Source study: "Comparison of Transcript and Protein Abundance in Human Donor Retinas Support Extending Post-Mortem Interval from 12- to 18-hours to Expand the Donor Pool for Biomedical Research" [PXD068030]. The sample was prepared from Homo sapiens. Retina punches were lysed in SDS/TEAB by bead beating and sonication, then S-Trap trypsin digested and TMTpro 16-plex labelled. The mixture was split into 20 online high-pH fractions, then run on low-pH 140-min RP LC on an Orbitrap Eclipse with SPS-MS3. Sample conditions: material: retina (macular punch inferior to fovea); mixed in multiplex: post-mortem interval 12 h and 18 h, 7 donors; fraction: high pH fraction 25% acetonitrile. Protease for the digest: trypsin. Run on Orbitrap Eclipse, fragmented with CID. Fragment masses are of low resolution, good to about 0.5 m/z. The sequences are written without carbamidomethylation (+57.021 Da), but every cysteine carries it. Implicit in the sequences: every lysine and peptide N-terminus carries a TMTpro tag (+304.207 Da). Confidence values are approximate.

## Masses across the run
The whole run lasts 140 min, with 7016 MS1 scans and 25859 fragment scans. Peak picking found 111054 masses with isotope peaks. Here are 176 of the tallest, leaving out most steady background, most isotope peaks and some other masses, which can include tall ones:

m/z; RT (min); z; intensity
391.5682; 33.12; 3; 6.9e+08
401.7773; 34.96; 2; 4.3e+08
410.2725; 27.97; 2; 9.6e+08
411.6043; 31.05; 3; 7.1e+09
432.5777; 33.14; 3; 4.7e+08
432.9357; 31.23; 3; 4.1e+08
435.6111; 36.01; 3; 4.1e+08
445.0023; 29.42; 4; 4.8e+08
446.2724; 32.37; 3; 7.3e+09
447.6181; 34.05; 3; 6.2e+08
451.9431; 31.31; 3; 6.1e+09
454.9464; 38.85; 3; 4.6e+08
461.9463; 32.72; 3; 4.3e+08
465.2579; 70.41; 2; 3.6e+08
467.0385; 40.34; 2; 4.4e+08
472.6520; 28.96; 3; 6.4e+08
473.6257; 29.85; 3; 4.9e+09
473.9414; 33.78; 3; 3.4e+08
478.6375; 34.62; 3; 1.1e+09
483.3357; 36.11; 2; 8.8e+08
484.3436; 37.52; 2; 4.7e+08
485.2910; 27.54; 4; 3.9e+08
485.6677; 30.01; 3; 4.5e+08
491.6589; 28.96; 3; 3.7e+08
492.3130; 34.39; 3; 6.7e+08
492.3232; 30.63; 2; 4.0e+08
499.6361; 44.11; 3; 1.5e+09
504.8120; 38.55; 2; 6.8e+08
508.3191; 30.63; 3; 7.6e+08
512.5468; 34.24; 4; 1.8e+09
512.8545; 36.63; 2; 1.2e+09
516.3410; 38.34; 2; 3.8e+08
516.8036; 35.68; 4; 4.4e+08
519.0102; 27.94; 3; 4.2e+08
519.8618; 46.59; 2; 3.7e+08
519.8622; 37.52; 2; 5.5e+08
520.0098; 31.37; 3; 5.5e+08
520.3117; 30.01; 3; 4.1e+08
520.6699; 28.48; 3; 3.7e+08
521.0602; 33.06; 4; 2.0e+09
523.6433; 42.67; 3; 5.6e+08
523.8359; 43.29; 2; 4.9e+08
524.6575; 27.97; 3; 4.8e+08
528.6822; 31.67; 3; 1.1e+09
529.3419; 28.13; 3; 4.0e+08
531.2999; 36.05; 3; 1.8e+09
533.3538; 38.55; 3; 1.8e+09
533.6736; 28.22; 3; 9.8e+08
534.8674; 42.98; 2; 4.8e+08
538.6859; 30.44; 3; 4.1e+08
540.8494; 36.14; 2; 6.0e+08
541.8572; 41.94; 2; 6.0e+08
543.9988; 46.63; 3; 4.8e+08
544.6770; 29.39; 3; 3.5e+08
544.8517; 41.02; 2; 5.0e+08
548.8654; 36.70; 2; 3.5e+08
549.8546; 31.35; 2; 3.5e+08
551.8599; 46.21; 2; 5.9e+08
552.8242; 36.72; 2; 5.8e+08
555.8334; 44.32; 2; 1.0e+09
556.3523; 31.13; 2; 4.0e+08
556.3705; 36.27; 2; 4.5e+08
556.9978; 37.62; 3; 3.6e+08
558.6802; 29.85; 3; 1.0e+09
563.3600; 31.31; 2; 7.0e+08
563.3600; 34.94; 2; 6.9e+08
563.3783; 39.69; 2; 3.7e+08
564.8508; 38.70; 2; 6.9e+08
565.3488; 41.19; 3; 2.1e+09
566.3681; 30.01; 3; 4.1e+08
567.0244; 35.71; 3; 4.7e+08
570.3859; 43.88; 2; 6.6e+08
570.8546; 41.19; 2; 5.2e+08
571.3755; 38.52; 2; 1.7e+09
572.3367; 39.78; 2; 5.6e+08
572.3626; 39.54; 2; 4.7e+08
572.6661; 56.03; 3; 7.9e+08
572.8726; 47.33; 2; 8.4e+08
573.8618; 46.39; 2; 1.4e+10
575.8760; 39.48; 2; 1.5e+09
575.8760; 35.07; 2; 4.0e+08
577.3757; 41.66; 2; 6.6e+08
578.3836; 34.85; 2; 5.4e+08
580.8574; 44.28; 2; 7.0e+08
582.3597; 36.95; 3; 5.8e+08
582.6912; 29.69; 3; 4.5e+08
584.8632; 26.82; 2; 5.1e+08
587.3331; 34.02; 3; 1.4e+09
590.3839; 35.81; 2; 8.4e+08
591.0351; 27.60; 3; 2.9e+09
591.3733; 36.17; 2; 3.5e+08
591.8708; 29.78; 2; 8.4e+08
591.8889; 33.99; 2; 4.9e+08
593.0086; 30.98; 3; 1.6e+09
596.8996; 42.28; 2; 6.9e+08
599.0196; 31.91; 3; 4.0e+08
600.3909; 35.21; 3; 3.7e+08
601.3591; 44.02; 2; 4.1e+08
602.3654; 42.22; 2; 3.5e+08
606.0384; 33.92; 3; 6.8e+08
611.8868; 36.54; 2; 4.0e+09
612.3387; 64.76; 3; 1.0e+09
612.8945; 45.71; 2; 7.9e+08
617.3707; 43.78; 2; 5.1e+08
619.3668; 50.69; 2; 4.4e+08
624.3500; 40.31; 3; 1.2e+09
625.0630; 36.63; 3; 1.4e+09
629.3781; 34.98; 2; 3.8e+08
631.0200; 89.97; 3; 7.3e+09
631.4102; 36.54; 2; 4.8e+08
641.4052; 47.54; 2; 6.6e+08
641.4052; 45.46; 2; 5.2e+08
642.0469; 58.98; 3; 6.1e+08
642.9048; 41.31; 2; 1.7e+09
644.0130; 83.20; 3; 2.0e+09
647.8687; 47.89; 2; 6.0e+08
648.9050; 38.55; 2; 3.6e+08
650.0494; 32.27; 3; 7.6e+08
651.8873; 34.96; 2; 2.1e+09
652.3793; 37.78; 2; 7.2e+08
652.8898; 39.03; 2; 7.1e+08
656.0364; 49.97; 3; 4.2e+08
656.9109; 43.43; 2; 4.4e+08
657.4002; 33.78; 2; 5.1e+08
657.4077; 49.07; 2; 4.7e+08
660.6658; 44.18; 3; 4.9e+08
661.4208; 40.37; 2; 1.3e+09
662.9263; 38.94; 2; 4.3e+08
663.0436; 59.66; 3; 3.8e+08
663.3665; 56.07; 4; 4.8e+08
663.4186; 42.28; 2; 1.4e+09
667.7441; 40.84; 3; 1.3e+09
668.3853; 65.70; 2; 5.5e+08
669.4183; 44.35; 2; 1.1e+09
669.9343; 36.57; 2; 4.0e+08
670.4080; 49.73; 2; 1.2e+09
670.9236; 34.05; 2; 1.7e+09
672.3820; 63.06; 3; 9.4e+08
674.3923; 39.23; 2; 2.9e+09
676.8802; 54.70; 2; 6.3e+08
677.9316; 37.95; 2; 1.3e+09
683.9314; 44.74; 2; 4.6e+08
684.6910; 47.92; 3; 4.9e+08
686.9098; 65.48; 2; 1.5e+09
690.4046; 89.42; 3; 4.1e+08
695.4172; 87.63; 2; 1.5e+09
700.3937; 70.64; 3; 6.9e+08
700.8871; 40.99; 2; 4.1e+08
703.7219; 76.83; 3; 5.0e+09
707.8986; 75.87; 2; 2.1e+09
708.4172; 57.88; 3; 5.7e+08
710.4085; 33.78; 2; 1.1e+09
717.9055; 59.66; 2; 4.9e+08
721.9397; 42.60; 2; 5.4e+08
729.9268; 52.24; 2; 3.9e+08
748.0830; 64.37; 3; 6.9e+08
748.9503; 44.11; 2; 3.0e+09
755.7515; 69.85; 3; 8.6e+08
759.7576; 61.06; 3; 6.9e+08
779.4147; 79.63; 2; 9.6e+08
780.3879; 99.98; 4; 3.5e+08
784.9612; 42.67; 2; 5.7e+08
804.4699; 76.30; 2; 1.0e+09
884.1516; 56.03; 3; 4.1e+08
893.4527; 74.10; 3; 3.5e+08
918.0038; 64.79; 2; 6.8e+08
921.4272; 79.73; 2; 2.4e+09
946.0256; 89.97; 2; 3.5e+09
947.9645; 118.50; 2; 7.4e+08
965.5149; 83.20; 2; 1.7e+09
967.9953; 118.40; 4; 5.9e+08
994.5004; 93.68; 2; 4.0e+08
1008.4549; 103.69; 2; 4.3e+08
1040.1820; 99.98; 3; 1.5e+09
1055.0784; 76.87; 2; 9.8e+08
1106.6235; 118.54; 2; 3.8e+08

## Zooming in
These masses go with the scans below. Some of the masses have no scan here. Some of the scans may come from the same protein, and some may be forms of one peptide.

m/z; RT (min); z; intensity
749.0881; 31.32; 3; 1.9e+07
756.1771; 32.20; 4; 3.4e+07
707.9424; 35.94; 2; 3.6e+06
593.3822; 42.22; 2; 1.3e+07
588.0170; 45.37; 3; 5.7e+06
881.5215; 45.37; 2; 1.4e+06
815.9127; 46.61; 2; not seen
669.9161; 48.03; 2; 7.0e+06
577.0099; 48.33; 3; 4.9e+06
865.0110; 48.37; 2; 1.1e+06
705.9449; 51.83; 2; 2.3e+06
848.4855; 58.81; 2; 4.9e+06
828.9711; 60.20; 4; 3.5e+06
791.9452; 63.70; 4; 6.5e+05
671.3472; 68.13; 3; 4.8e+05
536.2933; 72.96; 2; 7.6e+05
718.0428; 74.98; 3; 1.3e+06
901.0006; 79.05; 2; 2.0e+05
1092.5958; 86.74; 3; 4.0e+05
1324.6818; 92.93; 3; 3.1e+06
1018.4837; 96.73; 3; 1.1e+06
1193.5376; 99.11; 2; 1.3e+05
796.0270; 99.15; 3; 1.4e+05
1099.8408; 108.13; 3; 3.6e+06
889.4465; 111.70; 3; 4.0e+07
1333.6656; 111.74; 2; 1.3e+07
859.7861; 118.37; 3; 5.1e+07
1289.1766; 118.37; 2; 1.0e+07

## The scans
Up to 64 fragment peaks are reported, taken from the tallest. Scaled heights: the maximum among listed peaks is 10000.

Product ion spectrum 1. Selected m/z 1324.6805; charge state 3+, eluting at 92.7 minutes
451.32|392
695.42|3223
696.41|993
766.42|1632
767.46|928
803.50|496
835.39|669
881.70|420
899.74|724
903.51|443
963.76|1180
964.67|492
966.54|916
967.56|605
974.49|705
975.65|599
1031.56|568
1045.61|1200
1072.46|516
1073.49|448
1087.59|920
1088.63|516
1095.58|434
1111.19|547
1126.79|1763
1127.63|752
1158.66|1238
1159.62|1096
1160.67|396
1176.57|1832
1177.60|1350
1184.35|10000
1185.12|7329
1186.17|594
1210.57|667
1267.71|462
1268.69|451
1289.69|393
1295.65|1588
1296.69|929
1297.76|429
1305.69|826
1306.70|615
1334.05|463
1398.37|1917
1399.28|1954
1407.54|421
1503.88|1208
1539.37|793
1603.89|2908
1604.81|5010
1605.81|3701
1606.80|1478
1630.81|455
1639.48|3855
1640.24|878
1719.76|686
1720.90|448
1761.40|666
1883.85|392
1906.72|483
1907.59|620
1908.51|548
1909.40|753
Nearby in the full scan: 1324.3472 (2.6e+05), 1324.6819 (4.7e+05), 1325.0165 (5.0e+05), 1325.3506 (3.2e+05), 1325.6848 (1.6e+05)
What it could be:
- IEVEQALAHPYLEQ(+0.98)YYDPSDEPIAEAPFK (prob. 0.55)
- anything else (prob. 0.45)
From: Mitogen-activated protein kinase 1 (MAPK1, P28482), if the peptide is right
Peak identities: 1184.35 -> b17²⁺ | 1604.81 -> y12 | 1639.48 -> b26²⁺ | 1605.81 -> y12 isotope | 695.42 -> y3 | 1603.89 -> b25²⁺ | 1176.57 -> y8 | 1126.79 -> b16²⁺ | 766.42 -> y4 | 1295.65 -> b9 | 1177.60 -> y8 isotope | 1158.66 -> b8 | 1503.88 -> b23²⁺ | 1045.61 -> b15²⁺ | 963.76 -> b14²⁺ | 696.41 -> y3 isotope | 1296.69 -> b9 isotope | 767.46 -> y4 isotope | 1087.59 -> b7 | 966.54 -> y6 | 1305.69 -> y9 | 1539.37 -> b24²⁺ | 974.49 -> b6 | 1719.76 -> y13 | 1761.40 -> b28²⁺ | 1306.70 -> y9 isotope | 967.56 -> y6 isotope | 1088.63 -> b7 isotope | 1334.05 -> b20²⁺ | 1720.90 -> y13 isotope | 903.51 -> b5 | 1407.54 -> y21²⁺ | 451.32 -> y1

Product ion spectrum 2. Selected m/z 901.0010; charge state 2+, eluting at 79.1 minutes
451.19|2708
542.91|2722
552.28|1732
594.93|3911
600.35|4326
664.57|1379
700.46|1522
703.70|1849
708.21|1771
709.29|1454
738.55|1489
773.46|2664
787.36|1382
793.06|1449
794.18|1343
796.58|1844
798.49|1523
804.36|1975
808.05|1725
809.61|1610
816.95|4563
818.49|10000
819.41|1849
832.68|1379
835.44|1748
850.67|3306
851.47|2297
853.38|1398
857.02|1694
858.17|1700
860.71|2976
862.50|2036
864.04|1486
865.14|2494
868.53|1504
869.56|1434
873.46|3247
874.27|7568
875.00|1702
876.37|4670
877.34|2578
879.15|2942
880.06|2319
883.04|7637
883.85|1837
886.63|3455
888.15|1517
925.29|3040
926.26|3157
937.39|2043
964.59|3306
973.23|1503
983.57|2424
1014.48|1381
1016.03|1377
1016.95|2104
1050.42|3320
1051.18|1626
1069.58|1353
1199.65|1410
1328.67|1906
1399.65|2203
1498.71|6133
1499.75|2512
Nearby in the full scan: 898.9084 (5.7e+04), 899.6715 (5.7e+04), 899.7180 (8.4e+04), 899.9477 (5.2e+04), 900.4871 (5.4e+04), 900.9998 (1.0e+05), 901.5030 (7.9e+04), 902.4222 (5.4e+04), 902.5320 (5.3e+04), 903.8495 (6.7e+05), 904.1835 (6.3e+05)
What it could be:
- QLNIIQNAEAVHF (prob. 0.99)
From: 4-aminobutyrate aminotransferase, mitochondrial (ABAT, P80404)
Peak identities: 818.49 -> b12²⁺ | 1498.71 -> b11 | 886.63 -> b5 | 773.46 -> b4 | 1499.75 -> b11 isotope | 1399.65 -> b10 | 1328.67 -> b9 | 868.53 -> b5-H2O | 1199.65 -> b8 | 787.36 -> y7 | 1014.48 -> b6

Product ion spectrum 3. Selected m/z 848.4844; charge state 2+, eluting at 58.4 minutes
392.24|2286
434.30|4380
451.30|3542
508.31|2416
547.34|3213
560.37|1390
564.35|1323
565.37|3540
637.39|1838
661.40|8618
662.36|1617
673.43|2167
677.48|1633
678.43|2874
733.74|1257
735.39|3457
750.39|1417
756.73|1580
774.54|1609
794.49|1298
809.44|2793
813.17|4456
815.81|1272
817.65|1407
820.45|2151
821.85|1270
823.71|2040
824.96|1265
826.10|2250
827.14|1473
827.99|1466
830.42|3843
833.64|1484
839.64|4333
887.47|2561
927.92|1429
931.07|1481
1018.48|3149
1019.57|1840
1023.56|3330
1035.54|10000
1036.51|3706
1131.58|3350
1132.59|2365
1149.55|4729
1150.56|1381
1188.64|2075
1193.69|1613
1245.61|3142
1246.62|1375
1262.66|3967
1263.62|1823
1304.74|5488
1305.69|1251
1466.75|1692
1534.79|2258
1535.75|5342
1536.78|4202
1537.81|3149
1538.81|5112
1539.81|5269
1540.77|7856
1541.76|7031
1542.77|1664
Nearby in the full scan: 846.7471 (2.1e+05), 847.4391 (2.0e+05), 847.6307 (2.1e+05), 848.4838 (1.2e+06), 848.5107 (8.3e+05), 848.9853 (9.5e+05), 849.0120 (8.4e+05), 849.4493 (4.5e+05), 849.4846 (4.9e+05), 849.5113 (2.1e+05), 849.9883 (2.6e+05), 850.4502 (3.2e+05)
What it could be:
- EINPEMLNK (prob. 0.99)
From: Ubiquitin carboxyl-terminal hydrolase isozyme L1 (UCHL1, P09936)
Peak identities: 1035.54 -> y6 | 661.40 -> b3 | 1149.55 -> y7 | 434.30 -> b1 | 839.64 -> precursor-H2O²⁺ | 1262.66 -> y8 | 1036.51 -> y6 isotope | 451.30 -> y1 | 565.37 -> y2 | 1131.58 -> b7 | 547.34 -> b2 | 1018.48 -> b6 | 1245.61 -> b8 | 678.43 -> y3 | 809.44 -> y4 | 887.47 -> b5 | 1019.57 -> b6 isotope | 1263.62 -> y8 isotope | 662.36 -> b3 isotope | 1150.56 -> y7 isotope | 1246.62 -> b8 isotope

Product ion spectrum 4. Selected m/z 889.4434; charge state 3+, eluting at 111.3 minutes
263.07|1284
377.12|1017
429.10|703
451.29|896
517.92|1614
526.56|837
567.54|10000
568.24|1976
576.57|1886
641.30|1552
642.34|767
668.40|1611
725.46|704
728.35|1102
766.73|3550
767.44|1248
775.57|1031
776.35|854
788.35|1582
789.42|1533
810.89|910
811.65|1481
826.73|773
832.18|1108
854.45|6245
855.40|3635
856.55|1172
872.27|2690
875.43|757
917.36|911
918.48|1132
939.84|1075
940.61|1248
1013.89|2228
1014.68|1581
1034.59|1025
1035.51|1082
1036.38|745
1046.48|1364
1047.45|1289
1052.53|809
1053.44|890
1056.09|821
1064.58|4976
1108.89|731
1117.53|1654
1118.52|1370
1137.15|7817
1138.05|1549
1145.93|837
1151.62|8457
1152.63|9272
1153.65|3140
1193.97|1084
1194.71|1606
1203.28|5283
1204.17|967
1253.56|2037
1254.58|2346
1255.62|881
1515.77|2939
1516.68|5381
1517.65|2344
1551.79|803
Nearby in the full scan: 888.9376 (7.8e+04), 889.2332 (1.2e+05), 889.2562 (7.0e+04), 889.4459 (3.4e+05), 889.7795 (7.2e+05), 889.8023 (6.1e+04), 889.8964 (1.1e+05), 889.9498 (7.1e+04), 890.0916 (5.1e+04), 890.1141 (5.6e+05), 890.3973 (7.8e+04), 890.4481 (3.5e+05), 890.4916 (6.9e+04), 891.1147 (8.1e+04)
What it could be:
- YSIGEPTVPSTLAEEFTYNPF (prob. 0.99)
From: Hydroxyacylglutathione hydrolase, mitochondrial (HAGH, Q16775)
Peak identities: 1151.62 -> b8 | 854.45 -> b5 | 855.40 -> b5 isotope | 766.73 -> b12-H2O²⁺ | 1515.77 -> y13 | 1013.89 -> b16²⁺ | 1117.53 -> y9 | 668.40 -> b3 | 788.35 -> y6 | 641.30 -> y5 | 1118.52 -> y9 isotope | 1046.48 -> y8 | 263.07 -> y2 | 775.57 -> b12²⁺ | 1034.59 -> b7-H2O | 377.12 -> y3 | 917.36 -> y7 | 810.89 -> b13²⁺ | 1145.93 -> b18²⁺ | 1052.53 -> b7 | 642.34 -> y5 isotope | 875.43 -> b14²⁺ | 725.46 -> b4

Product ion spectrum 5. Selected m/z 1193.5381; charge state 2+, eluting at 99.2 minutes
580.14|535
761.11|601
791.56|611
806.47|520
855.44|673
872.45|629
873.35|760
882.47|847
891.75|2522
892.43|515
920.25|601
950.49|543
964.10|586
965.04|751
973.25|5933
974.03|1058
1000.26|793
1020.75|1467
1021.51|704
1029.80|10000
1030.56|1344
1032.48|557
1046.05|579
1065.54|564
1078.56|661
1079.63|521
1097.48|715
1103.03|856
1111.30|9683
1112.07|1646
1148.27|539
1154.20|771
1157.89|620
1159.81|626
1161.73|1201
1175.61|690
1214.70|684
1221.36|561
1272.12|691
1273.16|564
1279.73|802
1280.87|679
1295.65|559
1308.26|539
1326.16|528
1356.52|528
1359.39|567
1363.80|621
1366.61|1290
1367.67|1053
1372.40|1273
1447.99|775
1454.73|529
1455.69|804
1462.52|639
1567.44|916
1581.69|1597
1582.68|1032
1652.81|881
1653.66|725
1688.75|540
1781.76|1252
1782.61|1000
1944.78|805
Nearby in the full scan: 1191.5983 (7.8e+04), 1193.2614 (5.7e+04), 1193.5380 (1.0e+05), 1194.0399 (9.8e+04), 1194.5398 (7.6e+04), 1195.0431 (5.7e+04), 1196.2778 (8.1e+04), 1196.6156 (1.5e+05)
What it could be:
- FQYECGNYSGAAEYLYF (prob. 0.90)
From: Eukaryotic translation initiation factor 3 subunit E (EIF3E, P60228)
Peak identities: 1581.69 -> b11 | 1366.61 -> b8 | 1781.76 -> b13 | 1367.67 -> b8 isotope | 1582.68 -> b11 isotope | 1782.61 -> b13 isotope | 1652.81 -> b12 | 1944.78 -> b14 | 1653.66 -> b12 isotope | 1175.61 -> a7 | 855.44 -> b4-NH3 | 872.45 -> b4 | 1032.48 -> b5

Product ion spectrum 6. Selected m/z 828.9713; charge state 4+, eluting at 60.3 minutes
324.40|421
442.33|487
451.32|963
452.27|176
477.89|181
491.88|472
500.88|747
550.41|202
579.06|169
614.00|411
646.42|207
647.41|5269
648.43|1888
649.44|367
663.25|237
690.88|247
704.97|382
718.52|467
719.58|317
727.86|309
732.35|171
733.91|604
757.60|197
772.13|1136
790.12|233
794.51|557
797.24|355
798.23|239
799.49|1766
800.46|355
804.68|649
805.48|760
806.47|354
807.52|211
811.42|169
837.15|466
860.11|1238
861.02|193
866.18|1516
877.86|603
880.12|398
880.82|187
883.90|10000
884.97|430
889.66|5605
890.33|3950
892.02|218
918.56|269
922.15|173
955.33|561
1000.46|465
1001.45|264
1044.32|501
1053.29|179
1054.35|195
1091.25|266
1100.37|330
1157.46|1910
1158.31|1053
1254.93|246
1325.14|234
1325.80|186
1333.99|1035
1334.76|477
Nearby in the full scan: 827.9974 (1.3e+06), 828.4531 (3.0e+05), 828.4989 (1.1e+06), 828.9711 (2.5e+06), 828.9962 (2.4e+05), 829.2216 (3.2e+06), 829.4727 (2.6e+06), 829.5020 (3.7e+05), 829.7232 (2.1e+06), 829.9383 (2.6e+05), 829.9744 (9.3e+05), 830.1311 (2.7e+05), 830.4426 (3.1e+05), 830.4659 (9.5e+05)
What it could be:
- DQDHTVPEPLKNESPVISAPVK (prob. 0.99)
From: Microtubule-associated protein 6 (MAP6, Q96JE9)
Peak identities: 889.66 -> b19³⁺ | 647.41 -> y3 | 1157.46 -> y16²⁺ | 648.43 -> y3 isotope | 799.49 -> b16³⁺ or y17-NH3³⁺ | 866.18 -> b18³⁺ | 860.11 -> b18-H2O³⁺ or b18-NH3³⁺ | 772.13 -> y16³⁺ | 1333.99 -> b19²⁺ | 451.32 -> y1 | 805.48 -> y5 | 1044.32 -> y14²⁺ | 718.52 -> y4 | 1000.46 -> b6 | 324.40 -> y3²⁺ | 614.00 -> b8²⁺ | 806.47 -> y5 isotope | 918.56 -> y6 | 1001.45 -> b6 isotope | 1254.93 -> b17²⁺ | 663.25 -> b3 | 550.41 -> y2 | 452.27 -> y1 isotope

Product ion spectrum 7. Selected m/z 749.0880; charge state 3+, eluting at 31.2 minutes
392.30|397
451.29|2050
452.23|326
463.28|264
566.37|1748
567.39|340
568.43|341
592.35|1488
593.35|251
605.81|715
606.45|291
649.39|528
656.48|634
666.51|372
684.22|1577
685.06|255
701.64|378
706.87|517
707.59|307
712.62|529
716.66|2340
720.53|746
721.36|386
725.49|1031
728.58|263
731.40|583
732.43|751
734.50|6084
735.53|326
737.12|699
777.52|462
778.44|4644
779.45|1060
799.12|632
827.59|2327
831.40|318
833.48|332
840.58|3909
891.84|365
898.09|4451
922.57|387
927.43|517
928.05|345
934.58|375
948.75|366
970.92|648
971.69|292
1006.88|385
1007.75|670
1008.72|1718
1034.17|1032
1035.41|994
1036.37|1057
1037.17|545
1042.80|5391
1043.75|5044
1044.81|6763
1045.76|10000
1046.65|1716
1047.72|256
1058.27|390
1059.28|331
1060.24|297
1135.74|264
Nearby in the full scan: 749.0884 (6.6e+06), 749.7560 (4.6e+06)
What it could be:
- SAEGPSTTKPDDK (prob. 0.99)
From: Microtubule-associated protein 6 (MAP6, Q96JE9)
Peak identities: 734.50 -> b9²⁺ | 778.44 -> y4 | 898.09 -> b12²⁺ | 840.58 -> b11²⁺ | 827.59 -> y10²⁺ | 451.29 -> y1 | 566.37 -> y2 | 592.35 -> b3 | 779.45 -> y4 isotope | 725.49 -> b9-H2O²⁺ | 656.48 -> y6²⁺ | 799.12 -> y9²⁺ | 649.39 -> b4 | 392.30 -> b1 | 934.58 -> b7 | 567.39 -> y2 isotope | 833.48 -> b6 | 452.23 -> y1 isotope | 463.28 -> b2 | 593.35 -> b3 isotope

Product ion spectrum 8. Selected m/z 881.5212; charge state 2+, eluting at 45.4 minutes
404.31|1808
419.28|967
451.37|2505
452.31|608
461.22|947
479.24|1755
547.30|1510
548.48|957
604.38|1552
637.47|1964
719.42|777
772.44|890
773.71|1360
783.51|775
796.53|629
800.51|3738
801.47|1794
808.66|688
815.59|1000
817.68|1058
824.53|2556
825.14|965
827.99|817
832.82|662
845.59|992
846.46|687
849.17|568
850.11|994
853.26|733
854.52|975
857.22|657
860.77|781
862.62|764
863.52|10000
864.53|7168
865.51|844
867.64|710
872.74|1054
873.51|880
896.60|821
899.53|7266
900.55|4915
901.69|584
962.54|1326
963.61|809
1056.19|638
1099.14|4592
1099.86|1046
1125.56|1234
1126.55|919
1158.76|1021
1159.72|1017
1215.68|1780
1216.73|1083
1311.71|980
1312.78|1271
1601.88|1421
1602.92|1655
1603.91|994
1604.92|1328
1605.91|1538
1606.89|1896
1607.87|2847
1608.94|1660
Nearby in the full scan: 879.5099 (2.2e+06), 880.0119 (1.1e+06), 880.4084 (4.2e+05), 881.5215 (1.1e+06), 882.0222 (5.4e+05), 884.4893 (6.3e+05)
What it could be:
- NQGPVVPESVK (prob. 0.99)
From: Microtubule-associated protein 6 (MAP6, Q96JE9)
Peak identities: 863.52 -> y5 | 899.53 -> b6 | 864.53 -> y5 isotope | 900.55 -> b6 isotope | 800.51 -> b5 | 451.37 -> y1 | 637.47 -> y3 | 801.47 -> b5 isotope | 1215.68 -> y9 | 604.38 -> b3 | 547.30 -> b2 | 962.54 -> y6 | 1125.56 -> b8 | 1216.73 -> y9 isotope | 872.74 -> precursor-H2O²⁺ | 1158.76 -> y8 | 1311.71 -> b10 | 419.28 -> b1 | 1126.55 -> b8 isotope | 772.44 -> a5 | 963.61 -> y6 isotope | 783.51 -> b5-NH3 | 452.31 -> y1 isotope

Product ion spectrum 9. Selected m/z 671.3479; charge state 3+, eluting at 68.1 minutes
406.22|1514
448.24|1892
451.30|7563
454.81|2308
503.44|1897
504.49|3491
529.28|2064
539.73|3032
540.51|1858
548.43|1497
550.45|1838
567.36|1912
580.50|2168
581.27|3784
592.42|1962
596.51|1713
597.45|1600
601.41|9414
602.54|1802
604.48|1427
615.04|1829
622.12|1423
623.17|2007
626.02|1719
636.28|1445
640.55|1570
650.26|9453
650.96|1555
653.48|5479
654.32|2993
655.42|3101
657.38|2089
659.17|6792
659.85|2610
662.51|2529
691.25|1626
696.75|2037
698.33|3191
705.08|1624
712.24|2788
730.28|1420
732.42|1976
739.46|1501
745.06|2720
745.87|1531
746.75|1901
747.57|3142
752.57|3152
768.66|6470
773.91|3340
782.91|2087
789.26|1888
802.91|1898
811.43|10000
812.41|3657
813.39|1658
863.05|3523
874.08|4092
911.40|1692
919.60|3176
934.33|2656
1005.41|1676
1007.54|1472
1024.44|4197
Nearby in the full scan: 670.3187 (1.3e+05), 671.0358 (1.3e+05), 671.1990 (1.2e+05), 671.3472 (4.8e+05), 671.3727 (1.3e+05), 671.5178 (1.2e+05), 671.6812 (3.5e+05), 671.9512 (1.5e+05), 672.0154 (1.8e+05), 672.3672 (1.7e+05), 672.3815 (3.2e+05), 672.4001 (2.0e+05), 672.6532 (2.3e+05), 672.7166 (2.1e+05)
What it could be:
- YVMLPVADQDQCIR (prob. 0.99)
From: Haptoglobin (HP, P00738)
Peak identities: 811.43 -> b4 | 601.41 -> y10²⁺ | 812.41 -> b4 isotope | 863.05 -> b12²⁺ | 773.91 -> b11-H2O²⁺ | 698.33 -> b3 | 919.60 -> b13²⁺ | 539.73 -> b7²⁺ | 934.33 -> y7 | 782.91 -> b11²⁺ | 567.36 -> b2 | 503.44 -> y8²⁺ | 448.24 -> y3 | 1005.41 -> y8 | 691.25 -> y5 | 1007.54 -> b6

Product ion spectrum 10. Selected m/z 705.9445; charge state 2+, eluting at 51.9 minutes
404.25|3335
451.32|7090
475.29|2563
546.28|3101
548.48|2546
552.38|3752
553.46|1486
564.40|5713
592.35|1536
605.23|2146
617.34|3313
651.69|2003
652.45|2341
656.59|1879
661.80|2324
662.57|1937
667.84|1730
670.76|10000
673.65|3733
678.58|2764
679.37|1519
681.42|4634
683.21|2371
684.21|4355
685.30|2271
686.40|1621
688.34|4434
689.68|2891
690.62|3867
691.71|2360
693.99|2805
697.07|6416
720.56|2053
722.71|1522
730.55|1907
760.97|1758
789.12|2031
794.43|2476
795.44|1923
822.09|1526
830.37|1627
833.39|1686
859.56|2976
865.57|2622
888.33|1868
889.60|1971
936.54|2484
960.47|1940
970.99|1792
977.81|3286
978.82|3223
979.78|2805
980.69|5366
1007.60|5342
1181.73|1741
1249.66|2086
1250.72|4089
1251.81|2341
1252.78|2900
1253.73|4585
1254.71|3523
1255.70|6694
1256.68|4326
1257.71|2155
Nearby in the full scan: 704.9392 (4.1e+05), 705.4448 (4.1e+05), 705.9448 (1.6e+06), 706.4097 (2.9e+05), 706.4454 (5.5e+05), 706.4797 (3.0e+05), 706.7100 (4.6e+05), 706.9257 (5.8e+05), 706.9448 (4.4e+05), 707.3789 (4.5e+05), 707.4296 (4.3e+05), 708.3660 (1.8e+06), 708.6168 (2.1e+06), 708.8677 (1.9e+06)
What it could be:
- VAAALETK (prob. 0.99)
From: APC membrane recruitment protein 2 (AMER2, Q8N7J2)
Peak identities: 451.32 -> y1 | 697.07 -> precursor-H2O²⁺ | 1007.60 -> y7 | 681.42 -> y3 | 552.38 -> y2 | 404.25 -> b1 | 617.34 -> b4 | 546.28 -> b3 | 859.56 -> b6 | 865.57 -> y5 | 475.29 -> b2 | 936.54 -> y6 | 794.43 -> y4 | 960.47 -> b7 | 730.55 -> b5 | 553.46 -> y2 isotope

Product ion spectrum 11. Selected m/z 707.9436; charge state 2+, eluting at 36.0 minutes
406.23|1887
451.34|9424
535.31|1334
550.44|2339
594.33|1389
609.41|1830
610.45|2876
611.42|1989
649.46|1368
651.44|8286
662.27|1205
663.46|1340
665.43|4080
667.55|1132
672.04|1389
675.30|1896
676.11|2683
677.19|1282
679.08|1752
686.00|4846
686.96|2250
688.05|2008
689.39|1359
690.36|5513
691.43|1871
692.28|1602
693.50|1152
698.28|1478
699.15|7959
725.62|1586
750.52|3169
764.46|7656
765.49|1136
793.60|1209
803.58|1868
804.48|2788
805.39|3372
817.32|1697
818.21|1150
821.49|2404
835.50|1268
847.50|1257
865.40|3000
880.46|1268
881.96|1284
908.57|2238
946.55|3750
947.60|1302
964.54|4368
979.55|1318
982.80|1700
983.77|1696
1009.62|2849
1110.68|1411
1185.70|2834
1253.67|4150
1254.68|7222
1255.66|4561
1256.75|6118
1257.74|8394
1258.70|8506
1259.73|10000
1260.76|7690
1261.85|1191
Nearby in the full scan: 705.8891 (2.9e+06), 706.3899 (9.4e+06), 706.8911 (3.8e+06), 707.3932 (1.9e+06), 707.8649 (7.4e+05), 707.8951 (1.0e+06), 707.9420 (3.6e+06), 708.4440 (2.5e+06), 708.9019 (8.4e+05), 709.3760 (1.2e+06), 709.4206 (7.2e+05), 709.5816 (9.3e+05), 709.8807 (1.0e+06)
What it could be:
- TTSAVTVK (prob. 0.99)
From: Large ribosomal subunit protein eL43 (RPL37A, P61513)
Peak identities: 451.34 -> y1 | 651.44 -> y3 | 699.15 -> precursor-H2O²⁺ | 764.46 -> b5 | 964.54 -> b7 | 665.43 -> b4 | 946.55 -> b7-H2O | 750.52 -> y4 | 865.40 -> b6 | 1009.62 -> y7 | 804.48 -> y5-NH3 | 821.49 -> y5 | 550.44 -> y2 | 908.57 -> y6 | 406.23 -> b1 | 803.58 -> y5-H2O | 594.33 -> b3 | 947.60 -> b7-H2O isotope | 847.50 -> b6-H2O | 765.49 -> b5 isotope

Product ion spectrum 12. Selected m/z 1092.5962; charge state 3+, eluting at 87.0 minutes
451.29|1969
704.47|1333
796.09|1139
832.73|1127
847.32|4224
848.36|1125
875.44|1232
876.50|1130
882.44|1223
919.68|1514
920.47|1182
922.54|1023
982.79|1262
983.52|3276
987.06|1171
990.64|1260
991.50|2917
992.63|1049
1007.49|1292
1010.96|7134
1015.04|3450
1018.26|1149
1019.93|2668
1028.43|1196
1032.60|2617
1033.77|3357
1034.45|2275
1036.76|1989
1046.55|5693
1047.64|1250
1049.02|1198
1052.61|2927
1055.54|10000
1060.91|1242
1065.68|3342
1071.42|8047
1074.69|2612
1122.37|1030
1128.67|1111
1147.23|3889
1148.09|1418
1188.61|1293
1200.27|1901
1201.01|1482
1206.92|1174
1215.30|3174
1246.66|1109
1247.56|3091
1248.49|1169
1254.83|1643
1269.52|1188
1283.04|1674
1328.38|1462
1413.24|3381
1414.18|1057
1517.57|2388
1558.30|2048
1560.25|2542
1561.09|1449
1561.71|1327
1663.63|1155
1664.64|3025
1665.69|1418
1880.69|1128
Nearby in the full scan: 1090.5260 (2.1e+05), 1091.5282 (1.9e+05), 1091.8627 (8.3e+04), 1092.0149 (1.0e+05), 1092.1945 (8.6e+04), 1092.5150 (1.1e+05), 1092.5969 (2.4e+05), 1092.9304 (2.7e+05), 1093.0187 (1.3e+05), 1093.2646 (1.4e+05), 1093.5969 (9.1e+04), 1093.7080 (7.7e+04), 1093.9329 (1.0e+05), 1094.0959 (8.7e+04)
What it could be:
- EQGIDGETLPLLTEEHLLTNM(+15.99)GLK (prob. 0.90)
From: Sterile alpha motif domain-containing protein 11 (SAMD11, Q96NU1)
Peak identities: 1071.42 -> y16²⁺ | 847.32 -> b5 | 1147.23 -> b18²⁺ | 1015.04 -> y15²⁺ | 1413.24 -> b23²⁺ | 983.52 -> y6 | 1215.30 -> y19²⁺ | 1247.56 -> b9 | 1034.45 -> b16²⁺ | 451.29 -> y1 | 1254.83 -> b20²⁺ | 1328.38 -> b21²⁺ | 704.47 -> a4 | 1188.61 -> b19-H2O²⁺ | 882.44 -> y5 | 1248.49 -> b9 isotope | 848.36 -> b5 isotope | 1122.37 -> y17²⁺

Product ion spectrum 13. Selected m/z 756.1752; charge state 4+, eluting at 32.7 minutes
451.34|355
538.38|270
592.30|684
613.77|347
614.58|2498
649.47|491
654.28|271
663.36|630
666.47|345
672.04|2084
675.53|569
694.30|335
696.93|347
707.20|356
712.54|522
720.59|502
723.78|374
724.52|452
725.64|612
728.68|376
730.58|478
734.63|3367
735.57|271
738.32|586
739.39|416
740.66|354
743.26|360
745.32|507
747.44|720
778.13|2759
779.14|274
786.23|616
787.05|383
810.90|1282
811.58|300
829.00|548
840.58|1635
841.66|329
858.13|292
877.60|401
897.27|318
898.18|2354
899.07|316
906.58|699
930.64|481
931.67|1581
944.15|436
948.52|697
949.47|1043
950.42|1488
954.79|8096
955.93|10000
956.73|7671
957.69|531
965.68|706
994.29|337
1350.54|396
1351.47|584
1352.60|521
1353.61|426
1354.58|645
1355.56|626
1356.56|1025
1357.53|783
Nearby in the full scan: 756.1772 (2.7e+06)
Relative to scan 7, the neutral mass is about 776.43 Da heavier. Shared peaks include that scan's b3, b9²⁺, b11²⁺, b12²⁺ and y1.
What it could be:
- SAEGPSTTKPDDKEQSK (prob. 0.99)
From: Microtubule-associated protein 6 (MAP6, Q96JE9)
Peak identities: 734.63 -> b9²⁺ | 778.13 -> y8²⁺ | 614.58 -> y5²⁺ | 898.18 -> b12²⁺ | 672.04 -> y6²⁺ | 840.58 -> b11²⁺ | 810.90 -> y14³⁺ | 592.30 -> b3 | 451.34 -> y1 | 666.47 -> y3 | 994.29 -> y9²⁺ | 538.38 -> y2

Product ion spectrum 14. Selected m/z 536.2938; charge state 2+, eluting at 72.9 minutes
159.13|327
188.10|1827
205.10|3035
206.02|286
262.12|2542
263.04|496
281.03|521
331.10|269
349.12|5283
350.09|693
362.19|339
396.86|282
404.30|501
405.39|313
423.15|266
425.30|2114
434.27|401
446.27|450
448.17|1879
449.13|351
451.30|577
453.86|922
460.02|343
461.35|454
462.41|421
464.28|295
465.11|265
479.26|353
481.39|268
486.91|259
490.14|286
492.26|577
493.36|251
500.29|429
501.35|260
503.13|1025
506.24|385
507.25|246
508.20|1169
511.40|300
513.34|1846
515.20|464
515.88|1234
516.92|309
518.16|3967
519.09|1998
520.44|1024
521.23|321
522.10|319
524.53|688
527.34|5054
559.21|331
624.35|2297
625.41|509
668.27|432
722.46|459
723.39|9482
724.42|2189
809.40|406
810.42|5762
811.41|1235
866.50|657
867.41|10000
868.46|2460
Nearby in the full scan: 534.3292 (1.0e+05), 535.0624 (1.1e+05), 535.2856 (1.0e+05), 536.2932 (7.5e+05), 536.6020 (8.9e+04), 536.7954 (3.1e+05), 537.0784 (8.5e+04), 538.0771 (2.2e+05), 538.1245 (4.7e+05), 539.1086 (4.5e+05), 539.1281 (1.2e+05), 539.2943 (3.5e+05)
What it could be:
- VGYVSGW (prob. 0.99)
From: Haptoglobin (HP, P00738) (or a close relative)
Peak identities: 867.41 -> b6 | 723.39 -> b4 | 810.42 -> b5 | 349.12 -> y3 | 527.34 -> precursor-H2O²⁺ | 205.10 -> y1 | 262.12 -> y2 | 868.46 -> b6 isotope | 624.35 -> b3 | 724.42 -> b4 isotope | 448.17 -> y4 | 811.41 -> b5 isotope | 350.09 -> y3 isotope | 625.41 -> b3 isotope | 404.30 -> b1 | 461.35 -> b2 | 668.27 -> y6 | 449.13 -> y4 isotope | 159.13 -> immonium W | 331.10 -> y3-H2O

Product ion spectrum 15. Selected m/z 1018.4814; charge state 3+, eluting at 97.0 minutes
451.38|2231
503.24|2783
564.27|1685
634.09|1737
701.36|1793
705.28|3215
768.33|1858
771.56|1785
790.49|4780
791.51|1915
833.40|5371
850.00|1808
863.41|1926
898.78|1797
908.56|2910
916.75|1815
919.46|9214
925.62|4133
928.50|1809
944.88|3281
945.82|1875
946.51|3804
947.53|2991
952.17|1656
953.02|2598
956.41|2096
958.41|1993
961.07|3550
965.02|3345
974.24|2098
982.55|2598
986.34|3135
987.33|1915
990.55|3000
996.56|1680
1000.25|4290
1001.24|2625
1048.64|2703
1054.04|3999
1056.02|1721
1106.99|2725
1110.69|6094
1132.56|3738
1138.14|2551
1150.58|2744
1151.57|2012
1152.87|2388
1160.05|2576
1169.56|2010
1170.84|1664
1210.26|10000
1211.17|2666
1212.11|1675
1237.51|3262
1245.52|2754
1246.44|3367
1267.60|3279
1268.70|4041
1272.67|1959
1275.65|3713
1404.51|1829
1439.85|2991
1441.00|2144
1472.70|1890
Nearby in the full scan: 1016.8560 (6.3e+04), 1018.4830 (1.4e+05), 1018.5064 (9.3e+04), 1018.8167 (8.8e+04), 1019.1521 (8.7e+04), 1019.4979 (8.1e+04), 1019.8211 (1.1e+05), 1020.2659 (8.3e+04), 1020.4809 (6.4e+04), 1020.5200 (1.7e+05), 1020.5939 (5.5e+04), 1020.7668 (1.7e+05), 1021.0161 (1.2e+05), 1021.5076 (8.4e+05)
What it could be:
- TYFFSAESPEEQEAWIQAMGEAAR picked at isotope +1 (prob. 0.90)
From: Pleckstrin homology domain-containing family A member 6 (PLEKHA6, Q9Y2H5)
Peak identities: 1210.26 -> b18²⁺ | 1110.69 -> b16²⁺ | 833.40 -> y8 | 925.62 -> b13²⁺ | 1054.04 -> b15²⁺ | 946.51 -> y9 | 1132.56 -> y10 | 1275.65 -> b19²⁺ | 961.07 -> b14²⁺ | 1237.51 -> b8 | 705.28 -> y7 | 1439.85 -> b23²⁺ | 908.56 -> y16²⁺ | 503.24 -> y5 | 1150.58 -> b7 | 1160.05 -> y21-H2O²⁺ | 1151.57 -> b7 isotope | 863.41 -> b4 | 928.50 -> y9-H2O | 952.17 -> y17²⁺ or b14-H2O²⁺

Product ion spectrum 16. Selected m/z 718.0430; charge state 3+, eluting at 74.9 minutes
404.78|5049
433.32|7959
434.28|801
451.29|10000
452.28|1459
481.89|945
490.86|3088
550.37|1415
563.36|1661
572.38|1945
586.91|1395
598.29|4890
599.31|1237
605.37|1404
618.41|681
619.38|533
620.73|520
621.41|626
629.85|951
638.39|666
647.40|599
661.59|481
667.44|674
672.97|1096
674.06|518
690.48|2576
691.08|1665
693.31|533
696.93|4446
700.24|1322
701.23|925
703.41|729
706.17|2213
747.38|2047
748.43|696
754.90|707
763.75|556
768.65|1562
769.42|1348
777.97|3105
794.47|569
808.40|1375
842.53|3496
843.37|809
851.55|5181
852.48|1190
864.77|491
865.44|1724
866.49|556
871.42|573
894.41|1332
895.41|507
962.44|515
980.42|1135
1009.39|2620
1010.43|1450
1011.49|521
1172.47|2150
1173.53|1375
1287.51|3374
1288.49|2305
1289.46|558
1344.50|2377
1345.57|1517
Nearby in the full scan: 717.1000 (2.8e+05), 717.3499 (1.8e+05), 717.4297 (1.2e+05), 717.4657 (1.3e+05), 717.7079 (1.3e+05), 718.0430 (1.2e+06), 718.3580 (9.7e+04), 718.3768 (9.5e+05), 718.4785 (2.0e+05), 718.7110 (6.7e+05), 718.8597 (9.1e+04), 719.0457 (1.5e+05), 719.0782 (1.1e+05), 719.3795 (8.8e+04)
What it could be:
- VDVEFDYDGPLM(+15.99)K (prob. 0.99)
From: 4-aminobutyrate aminotransferase, mitochondrial (ABAT, P80404)
Peak identities: 451.29 -> y1 | 433.32 -> y5²⁺ or y1-H2O | 851.55 -> b12²⁺ | 404.78 -> y4²⁺ | 598.29 -> y2 | 842.53 -> b12-H2O²⁺ | 1287.51 -> b8 | 777.97 -> b11²⁺ | 490.86 -> y6²⁺ | 1009.39 -> b6 | 1344.50 -> b9 | 1288.49 -> b8 isotope | 1172.47 -> b7 | 747.38 -> b4 | 572.38 -> y7²⁺ | 865.44 -> y5 | 563.36 -> y7-H2O²⁺ | 1345.57 -> b9 isotope | 452.28 -> y1 isotope | 1010.43 -> b6 isotope | 586.91 -> b7²⁺ | 808.40 -> y4 | 1173.53 -> b7 isotope | 894.41 -> b5 | 599.31 -> y2 isotope | 980.42 -> y6 | 672.97 -> b9²⁺ | 629.85 -> y8²⁺ | 481.89 -> y6-H2O²⁺ | 703.41 -> y9²⁺ | 748.43 -> b4 isotope | 618.41 -> b3 | 866.49 -> y5 isotope | 693.31 -> y3-H2O | 620.73 -> y8-H2O²⁺ | 962.44 -> y6-H2O | 895.41 -> b5 isotope

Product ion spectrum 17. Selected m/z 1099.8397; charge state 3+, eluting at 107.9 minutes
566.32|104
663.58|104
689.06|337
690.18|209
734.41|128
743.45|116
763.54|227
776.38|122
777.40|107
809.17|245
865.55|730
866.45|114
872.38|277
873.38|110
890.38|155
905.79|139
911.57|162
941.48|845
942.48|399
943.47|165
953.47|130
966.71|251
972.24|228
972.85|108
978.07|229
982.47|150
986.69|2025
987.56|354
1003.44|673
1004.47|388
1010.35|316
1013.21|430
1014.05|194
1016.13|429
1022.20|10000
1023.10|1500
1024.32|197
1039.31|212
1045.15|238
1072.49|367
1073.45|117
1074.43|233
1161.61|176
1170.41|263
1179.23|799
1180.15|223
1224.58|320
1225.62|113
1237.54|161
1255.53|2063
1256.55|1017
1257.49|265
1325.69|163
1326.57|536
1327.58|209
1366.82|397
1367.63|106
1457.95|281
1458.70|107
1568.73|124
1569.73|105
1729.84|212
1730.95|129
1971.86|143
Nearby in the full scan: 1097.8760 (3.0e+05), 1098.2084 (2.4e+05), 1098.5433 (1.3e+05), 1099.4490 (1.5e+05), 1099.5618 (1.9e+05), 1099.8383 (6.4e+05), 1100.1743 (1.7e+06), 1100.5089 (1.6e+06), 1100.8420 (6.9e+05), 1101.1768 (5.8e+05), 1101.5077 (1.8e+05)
What it could be:
- GFSQEELETCMINQAPGCPDYSILSF (prob. 0.90)
From: 4-aminobutyrate aminotransferase, mitochondrial (ABAT, P80404)
Peak identities: 1022.20 -> b15²⁺ | 1255.53 -> y11 | 986.69 -> b14²⁺ | 1256.55 -> y11 isotope | 941.48 -> y8 | 1179.23 -> b18²⁺ | 1326.57 -> y12 | 942.48 -> y8 isotope | 1366.82 -> b21²⁺ | 1224.58 -> b8 | 1729.84 -> b12 | 1327.58 -> y12 isotope | 1971.86 -> b14 | 1730.95 -> b12 isotope | 1568.73 -> y14 | 1225.62 -> b8 isotope | 1569.73 -> y14 isotope

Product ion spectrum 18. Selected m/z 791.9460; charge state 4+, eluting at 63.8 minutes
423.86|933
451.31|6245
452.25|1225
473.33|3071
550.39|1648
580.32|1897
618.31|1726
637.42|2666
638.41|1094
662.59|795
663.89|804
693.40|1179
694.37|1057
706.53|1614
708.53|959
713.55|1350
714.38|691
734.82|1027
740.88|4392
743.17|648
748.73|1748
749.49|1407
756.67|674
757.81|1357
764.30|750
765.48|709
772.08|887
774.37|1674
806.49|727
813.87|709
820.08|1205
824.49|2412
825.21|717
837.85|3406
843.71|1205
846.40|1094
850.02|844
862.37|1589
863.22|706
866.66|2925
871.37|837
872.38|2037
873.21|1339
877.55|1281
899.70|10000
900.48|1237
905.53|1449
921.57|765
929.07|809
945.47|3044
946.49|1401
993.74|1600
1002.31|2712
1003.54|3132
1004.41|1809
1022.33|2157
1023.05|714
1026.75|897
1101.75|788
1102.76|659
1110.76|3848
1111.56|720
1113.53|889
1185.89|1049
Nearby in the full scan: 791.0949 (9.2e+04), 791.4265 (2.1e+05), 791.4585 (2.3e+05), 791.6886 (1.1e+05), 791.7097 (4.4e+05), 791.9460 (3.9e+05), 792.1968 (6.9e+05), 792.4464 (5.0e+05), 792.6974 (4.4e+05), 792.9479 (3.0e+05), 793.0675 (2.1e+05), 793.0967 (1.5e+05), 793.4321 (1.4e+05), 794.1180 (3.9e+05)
What it could be:
- NQAPMVPAPVKDEGPMVSASVK (prob. 0.99)
From: Microtubule-associated protein 6 (MAP6, Q96JE9)
Peak identities: 451.31 -> y1 | 740.88 -> y16³⁺ | 1110.76 -> y16²⁺ | 473.33 -> b6²⁺ | 945.47 -> b6 | 637.42 -> y3 | 1022.33 -> b14²⁺ | 618.31 -> b3 | 550.39 -> y2 | 993.74 -> b13²⁺ | 946.49 -> b6 isotope | 877.55 -> y6-NH3 | 452.25 -> y1 isotope | 638.41 -> y3 isotope | 846.40 -> b5 | 1185.89 -> b17²⁺ | 708.53 -> y4 | 1026.75 -> y14²⁺ | 1113.53 -> b8 | 1101.75 -> y16-H2O²⁺

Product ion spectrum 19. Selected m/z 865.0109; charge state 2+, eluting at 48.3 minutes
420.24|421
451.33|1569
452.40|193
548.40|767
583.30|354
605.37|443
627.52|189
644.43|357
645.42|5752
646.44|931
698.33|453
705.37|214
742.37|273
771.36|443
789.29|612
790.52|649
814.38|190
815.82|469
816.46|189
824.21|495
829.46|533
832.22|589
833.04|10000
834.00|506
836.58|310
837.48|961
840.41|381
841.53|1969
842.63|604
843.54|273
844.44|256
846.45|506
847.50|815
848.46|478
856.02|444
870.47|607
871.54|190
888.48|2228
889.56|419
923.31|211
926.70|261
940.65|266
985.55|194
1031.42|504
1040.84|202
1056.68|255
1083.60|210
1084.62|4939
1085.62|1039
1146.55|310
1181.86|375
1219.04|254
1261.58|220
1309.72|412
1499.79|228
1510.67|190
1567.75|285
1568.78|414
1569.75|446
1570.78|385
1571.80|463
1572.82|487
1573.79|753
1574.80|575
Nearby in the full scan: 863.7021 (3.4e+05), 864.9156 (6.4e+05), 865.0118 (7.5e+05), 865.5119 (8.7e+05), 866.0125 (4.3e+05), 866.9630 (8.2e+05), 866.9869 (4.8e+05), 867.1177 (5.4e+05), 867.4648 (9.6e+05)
What it could be:
- DQGPSVPVPPK (prob. 0.99)
From: Microtubule-associated protein 6 (MAP6, Q96JE9)
Peak identities: 645.42 -> y3 | 1084.62 -> b8 | 888.48 -> b6 | 841.53 -> y5 | 451.33 -> y1 | 1085.62 -> b8 isotope | 646.44 -> y3 isotope | 789.29 -> b5 | 870.47 -> b6-H2O | 842.63 -> y5 isotope | 856.02 -> precursor-H2O²⁺ | 771.36 -> b5-H2O | 605.37 -> b3 | 420.24 -> b1 | 889.56 -> b6 isotope | 1309.72 -> y10 | 940.65 -> y6 | 1056.68 -> a8 | 985.55 -> b7 | 452.40 -> y1 isotope

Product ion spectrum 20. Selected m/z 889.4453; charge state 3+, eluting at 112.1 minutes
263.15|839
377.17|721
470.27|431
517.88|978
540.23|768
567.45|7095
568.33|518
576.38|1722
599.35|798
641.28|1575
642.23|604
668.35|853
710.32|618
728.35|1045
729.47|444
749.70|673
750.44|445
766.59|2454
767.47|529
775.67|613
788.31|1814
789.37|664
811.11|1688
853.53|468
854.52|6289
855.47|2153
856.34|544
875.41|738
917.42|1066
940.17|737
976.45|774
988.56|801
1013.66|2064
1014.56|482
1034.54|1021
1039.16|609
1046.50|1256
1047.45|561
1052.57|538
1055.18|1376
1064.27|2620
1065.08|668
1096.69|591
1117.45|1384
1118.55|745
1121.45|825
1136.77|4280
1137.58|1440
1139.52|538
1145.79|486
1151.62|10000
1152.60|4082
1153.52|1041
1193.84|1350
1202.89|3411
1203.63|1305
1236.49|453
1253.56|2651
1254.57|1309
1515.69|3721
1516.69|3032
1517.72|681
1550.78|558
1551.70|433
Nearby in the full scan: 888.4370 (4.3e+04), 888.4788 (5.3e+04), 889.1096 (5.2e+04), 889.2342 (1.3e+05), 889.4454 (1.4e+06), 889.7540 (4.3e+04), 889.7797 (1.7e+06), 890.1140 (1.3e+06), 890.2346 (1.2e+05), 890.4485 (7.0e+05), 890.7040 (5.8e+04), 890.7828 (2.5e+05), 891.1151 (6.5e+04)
Same precursor as scan 4. The peaks in common include scan 4's y2, y3, y5, y6, y7, y8, y9 and y13.
What it could be:
- YSIGEPTVPSTLAEEFTYNPF (prob. 0.99)
From: Hydroxyacylglutathione hydrolase, mitochondrial (HAGH, Q16775)
Peak identities: 1151.62 -> b8 | 854.52 -> b5 | 1136.77 -> b18-H2O²⁺ | 1152.60 -> b8 isotope | 1515.69 -> y13 | 1202.89 -> b19²⁺ | 1516.69 -> y13 isotope | 1064.27 -> b17²⁺ | 766.59 -> b12-H2O²⁺ | 855.47 -> b5 isotope | 1013.66 -> b16²⁺ | 788.31 -> y6 | 576.38 -> b8²⁺ | 811.11 -> b13²⁺ | 641.28 -> y5 | 1117.45 -> y9 | 1055.18 -> b17-H2O²⁺ | 1193.84 -> b19-H2O²⁺ | 1046.50 -> y8 | 917.42 -> y7 | 1034.54 -> b7-H2O | 668.35 -> b3 or b10²⁺ | 263.15 -> y2 | 540.23 -> y4 | 1118.55 -> y9 isotope | 875.41 -> b14²⁺ | 940.17 -> b15²⁺ | 377.17 -> y3 | 789.37 -> y6 isotope | 775.67 -> b12²⁺ | 642.23 -> y5 isotope | 1047.45 -> y8 isotope | 1052.57 -> b7 | 1145.79 -> b18²⁺

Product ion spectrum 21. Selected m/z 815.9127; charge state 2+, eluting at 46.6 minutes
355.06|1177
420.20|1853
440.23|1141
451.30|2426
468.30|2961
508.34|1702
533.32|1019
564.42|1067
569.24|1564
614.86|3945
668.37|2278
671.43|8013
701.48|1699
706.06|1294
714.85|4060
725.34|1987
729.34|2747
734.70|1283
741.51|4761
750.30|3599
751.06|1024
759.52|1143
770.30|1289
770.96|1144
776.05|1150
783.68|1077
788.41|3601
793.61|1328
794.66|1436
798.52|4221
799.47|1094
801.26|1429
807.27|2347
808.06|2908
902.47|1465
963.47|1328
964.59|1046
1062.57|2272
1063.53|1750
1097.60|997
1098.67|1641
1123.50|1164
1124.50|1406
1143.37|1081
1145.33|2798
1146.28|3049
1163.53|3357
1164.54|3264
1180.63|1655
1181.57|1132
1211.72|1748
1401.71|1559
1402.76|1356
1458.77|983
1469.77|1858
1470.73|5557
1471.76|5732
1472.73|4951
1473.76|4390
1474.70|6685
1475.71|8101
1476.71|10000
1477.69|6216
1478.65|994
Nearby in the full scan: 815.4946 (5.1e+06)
What it could be:
- YTCSFCGK (prob. 0.98)
From: Large ribosomal subunit protein eL43 (RPL37A, P61513) (or a close relative)
Peak identities: 1163.53 -> y7 | 468.30 -> b1 | 729.34 -> b3 | 451.30 -> y1 | 668.37 -> y3 | 1062.57 -> y6 | 1063.53 -> y6 isotope | 508.34 -> y2 | 701.48 -> a3 | 1180.63 -> b7 | 569.24 -> b2 | 902.47 -> y5 | 963.47 -> b5 | 1123.50 -> b6 | 440.23 -> a1 | 1181.57 -> b7 isotope | 964.59 -> b5 isotope

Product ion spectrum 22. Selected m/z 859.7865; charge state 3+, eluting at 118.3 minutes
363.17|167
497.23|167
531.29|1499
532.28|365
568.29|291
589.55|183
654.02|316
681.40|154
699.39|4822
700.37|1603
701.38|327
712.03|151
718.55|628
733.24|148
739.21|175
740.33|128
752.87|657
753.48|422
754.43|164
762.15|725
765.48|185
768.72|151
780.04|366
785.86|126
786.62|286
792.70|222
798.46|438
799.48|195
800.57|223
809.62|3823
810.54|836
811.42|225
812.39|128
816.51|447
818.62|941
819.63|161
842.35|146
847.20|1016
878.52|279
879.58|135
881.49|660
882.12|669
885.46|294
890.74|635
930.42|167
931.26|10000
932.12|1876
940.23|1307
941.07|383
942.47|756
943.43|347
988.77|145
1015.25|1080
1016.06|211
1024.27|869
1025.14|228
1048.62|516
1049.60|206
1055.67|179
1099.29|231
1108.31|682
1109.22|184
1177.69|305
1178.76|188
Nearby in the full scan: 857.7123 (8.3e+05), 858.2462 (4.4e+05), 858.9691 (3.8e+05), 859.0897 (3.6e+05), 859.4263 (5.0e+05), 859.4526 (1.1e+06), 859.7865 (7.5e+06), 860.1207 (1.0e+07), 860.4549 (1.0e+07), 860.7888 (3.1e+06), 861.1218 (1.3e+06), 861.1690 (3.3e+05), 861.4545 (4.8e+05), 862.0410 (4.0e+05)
What it could be:
- FVDVLGLEEESLGSVPAPACAL (prob. 0.99)
From: Ubiquitin carboxyl-terminal hydrolase isozyme L1 (UCHL1, P09936)
Peak identities: 931.26 -> b15-H2O²⁺ | 699.39 -> y7 | 809.62 -> b12-H2O²⁺ | 700.37 -> y7 isotope | 531.29 -> y5 | 940.23 -> b15²⁺ | 1015.25 -> b17-H2O²⁺ | 847.20 -> b13²⁺ | 818.62 -> b12²⁺ | 1024.27 -> b17²⁺ | 942.47 -> y10 | 762.15 -> b11²⁺ | 1108.31 -> b19²⁺ | 881.49 -> b14-H2O²⁺ | 752.87 -> b11-H2O²⁺ | 890.74 -> b14²⁺ | 1048.62 -> b7 | 798.46 -> y8 | 532.28 -> y5 isotope | 943.43 -> y10 isotope | 1177.69 -> b8 | 885.46 -> y9 | 878.52 -> b5 | 1049.60 -> b7 isotope | 799.48 -> y8 isotope | 1178.76 -> b8 isotope | 879.58 -> b5 isotope

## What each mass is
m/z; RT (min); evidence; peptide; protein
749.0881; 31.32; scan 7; SAEGPSTTKPDDK; MAP6
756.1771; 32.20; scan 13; SAEGPSTTKPDDKEQSK; MAP6
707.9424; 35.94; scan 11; TTSAVTVK; RPL37A
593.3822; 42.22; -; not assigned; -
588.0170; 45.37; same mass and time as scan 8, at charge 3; NQGPVVPESVK; MAP6
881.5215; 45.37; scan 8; NQGPVVPESVK; MAP6
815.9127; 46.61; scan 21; YTCSFCGK; RPL37A (or a close relative)
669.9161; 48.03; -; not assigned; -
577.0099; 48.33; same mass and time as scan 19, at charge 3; DQGPSVPVPPK; MAP6
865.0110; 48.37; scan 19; DQGPSVPVPPK; MAP6
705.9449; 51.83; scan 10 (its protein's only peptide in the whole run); VAAALETK; AMER2 (rests on one peptide)
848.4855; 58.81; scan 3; EINPEMLNK; UCHL1
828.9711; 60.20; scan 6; DQDHTVPEPLKNESPVISAPVK; MAP6
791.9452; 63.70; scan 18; NQAPMVPAPVKDEGPMVSASVK; MAP6
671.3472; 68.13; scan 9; YVMLPVADQDQCIR; HP
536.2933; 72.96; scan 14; VGYVSGW; HP (or a close relative)
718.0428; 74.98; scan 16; VDVEFDYDGPLM(+15.99)K; ABAT
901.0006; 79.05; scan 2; QLNIIQNAEAVHF; ABAT
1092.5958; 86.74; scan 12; EQGIDGETLPLLTEEHLLTNM(+15.99)GLK; SAMD11
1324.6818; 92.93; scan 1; IEVEQALAHPYLEQ(+0.98)YYDPSDEPIAEAPFK (uncertain); MAPK1, if the peptide is right
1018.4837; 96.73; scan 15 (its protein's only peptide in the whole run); TYFFSAESPEEQEAWIQAMGEAAR picked at isotope +1; PLEKHA6 (rests on one peptide)
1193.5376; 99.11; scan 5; FQYECGNYSGAAEYLYF; EIF3E
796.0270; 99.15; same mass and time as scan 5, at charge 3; FQYECGNYSGAAEYLYF; EIF3E
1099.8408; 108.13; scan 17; GFSQEELETCMINQAPGCPDYSILSF; ABAT
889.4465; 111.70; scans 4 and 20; YSIGEPTVPSTLAEEFTYNPF; HAGH
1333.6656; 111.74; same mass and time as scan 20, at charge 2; YSIGEPTVPSTLAEEFTYNPF; HAGH
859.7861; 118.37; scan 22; FVDVLGLEEESLGSVPAPACAL; UCHL1
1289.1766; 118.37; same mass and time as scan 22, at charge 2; FVDVLGLEEESLGSVPAPACAL; UCHL1

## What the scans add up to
- Scans 2, 16 and 17: 3 peptides of 4-aminobutyrate aminotransferase, mitochondrial (ABAT, P80404). These scans cover residues 35-47, 61-73 and 188-213 of its 500 residues.
- Scans 3 and 22: 2 peptides of Ubiquitin carboxyl-terminal hydrolase isozyme L1 (UCHL1, P09936). These scans cover residues 7-15 and 28-49 of its 223 residues.
- Scans 6, 7, 8, 13, 18 and 19: 6 peptides of Microtubule-associated protein 6 (MAP6, Q96JE9). These scans cover residues 412-428, 506-538, 572-593 and 704-714 of its 813 residues.
- Scans 9 and 14: 2 peptides of Haptoglobin (HP, P00738). These scans cover residues 278-284 and 298-311 of its 406 residues. 1 of the peptides could also come from a close relative.
- Scans 11 and 21: 2 peptides of Large ribosomal subunit protein eL43 (RPL37A, P61513). These scans cover residues 37-44 and 73-80 of its 92 residues. 1 of the peptides could also come from a close relative.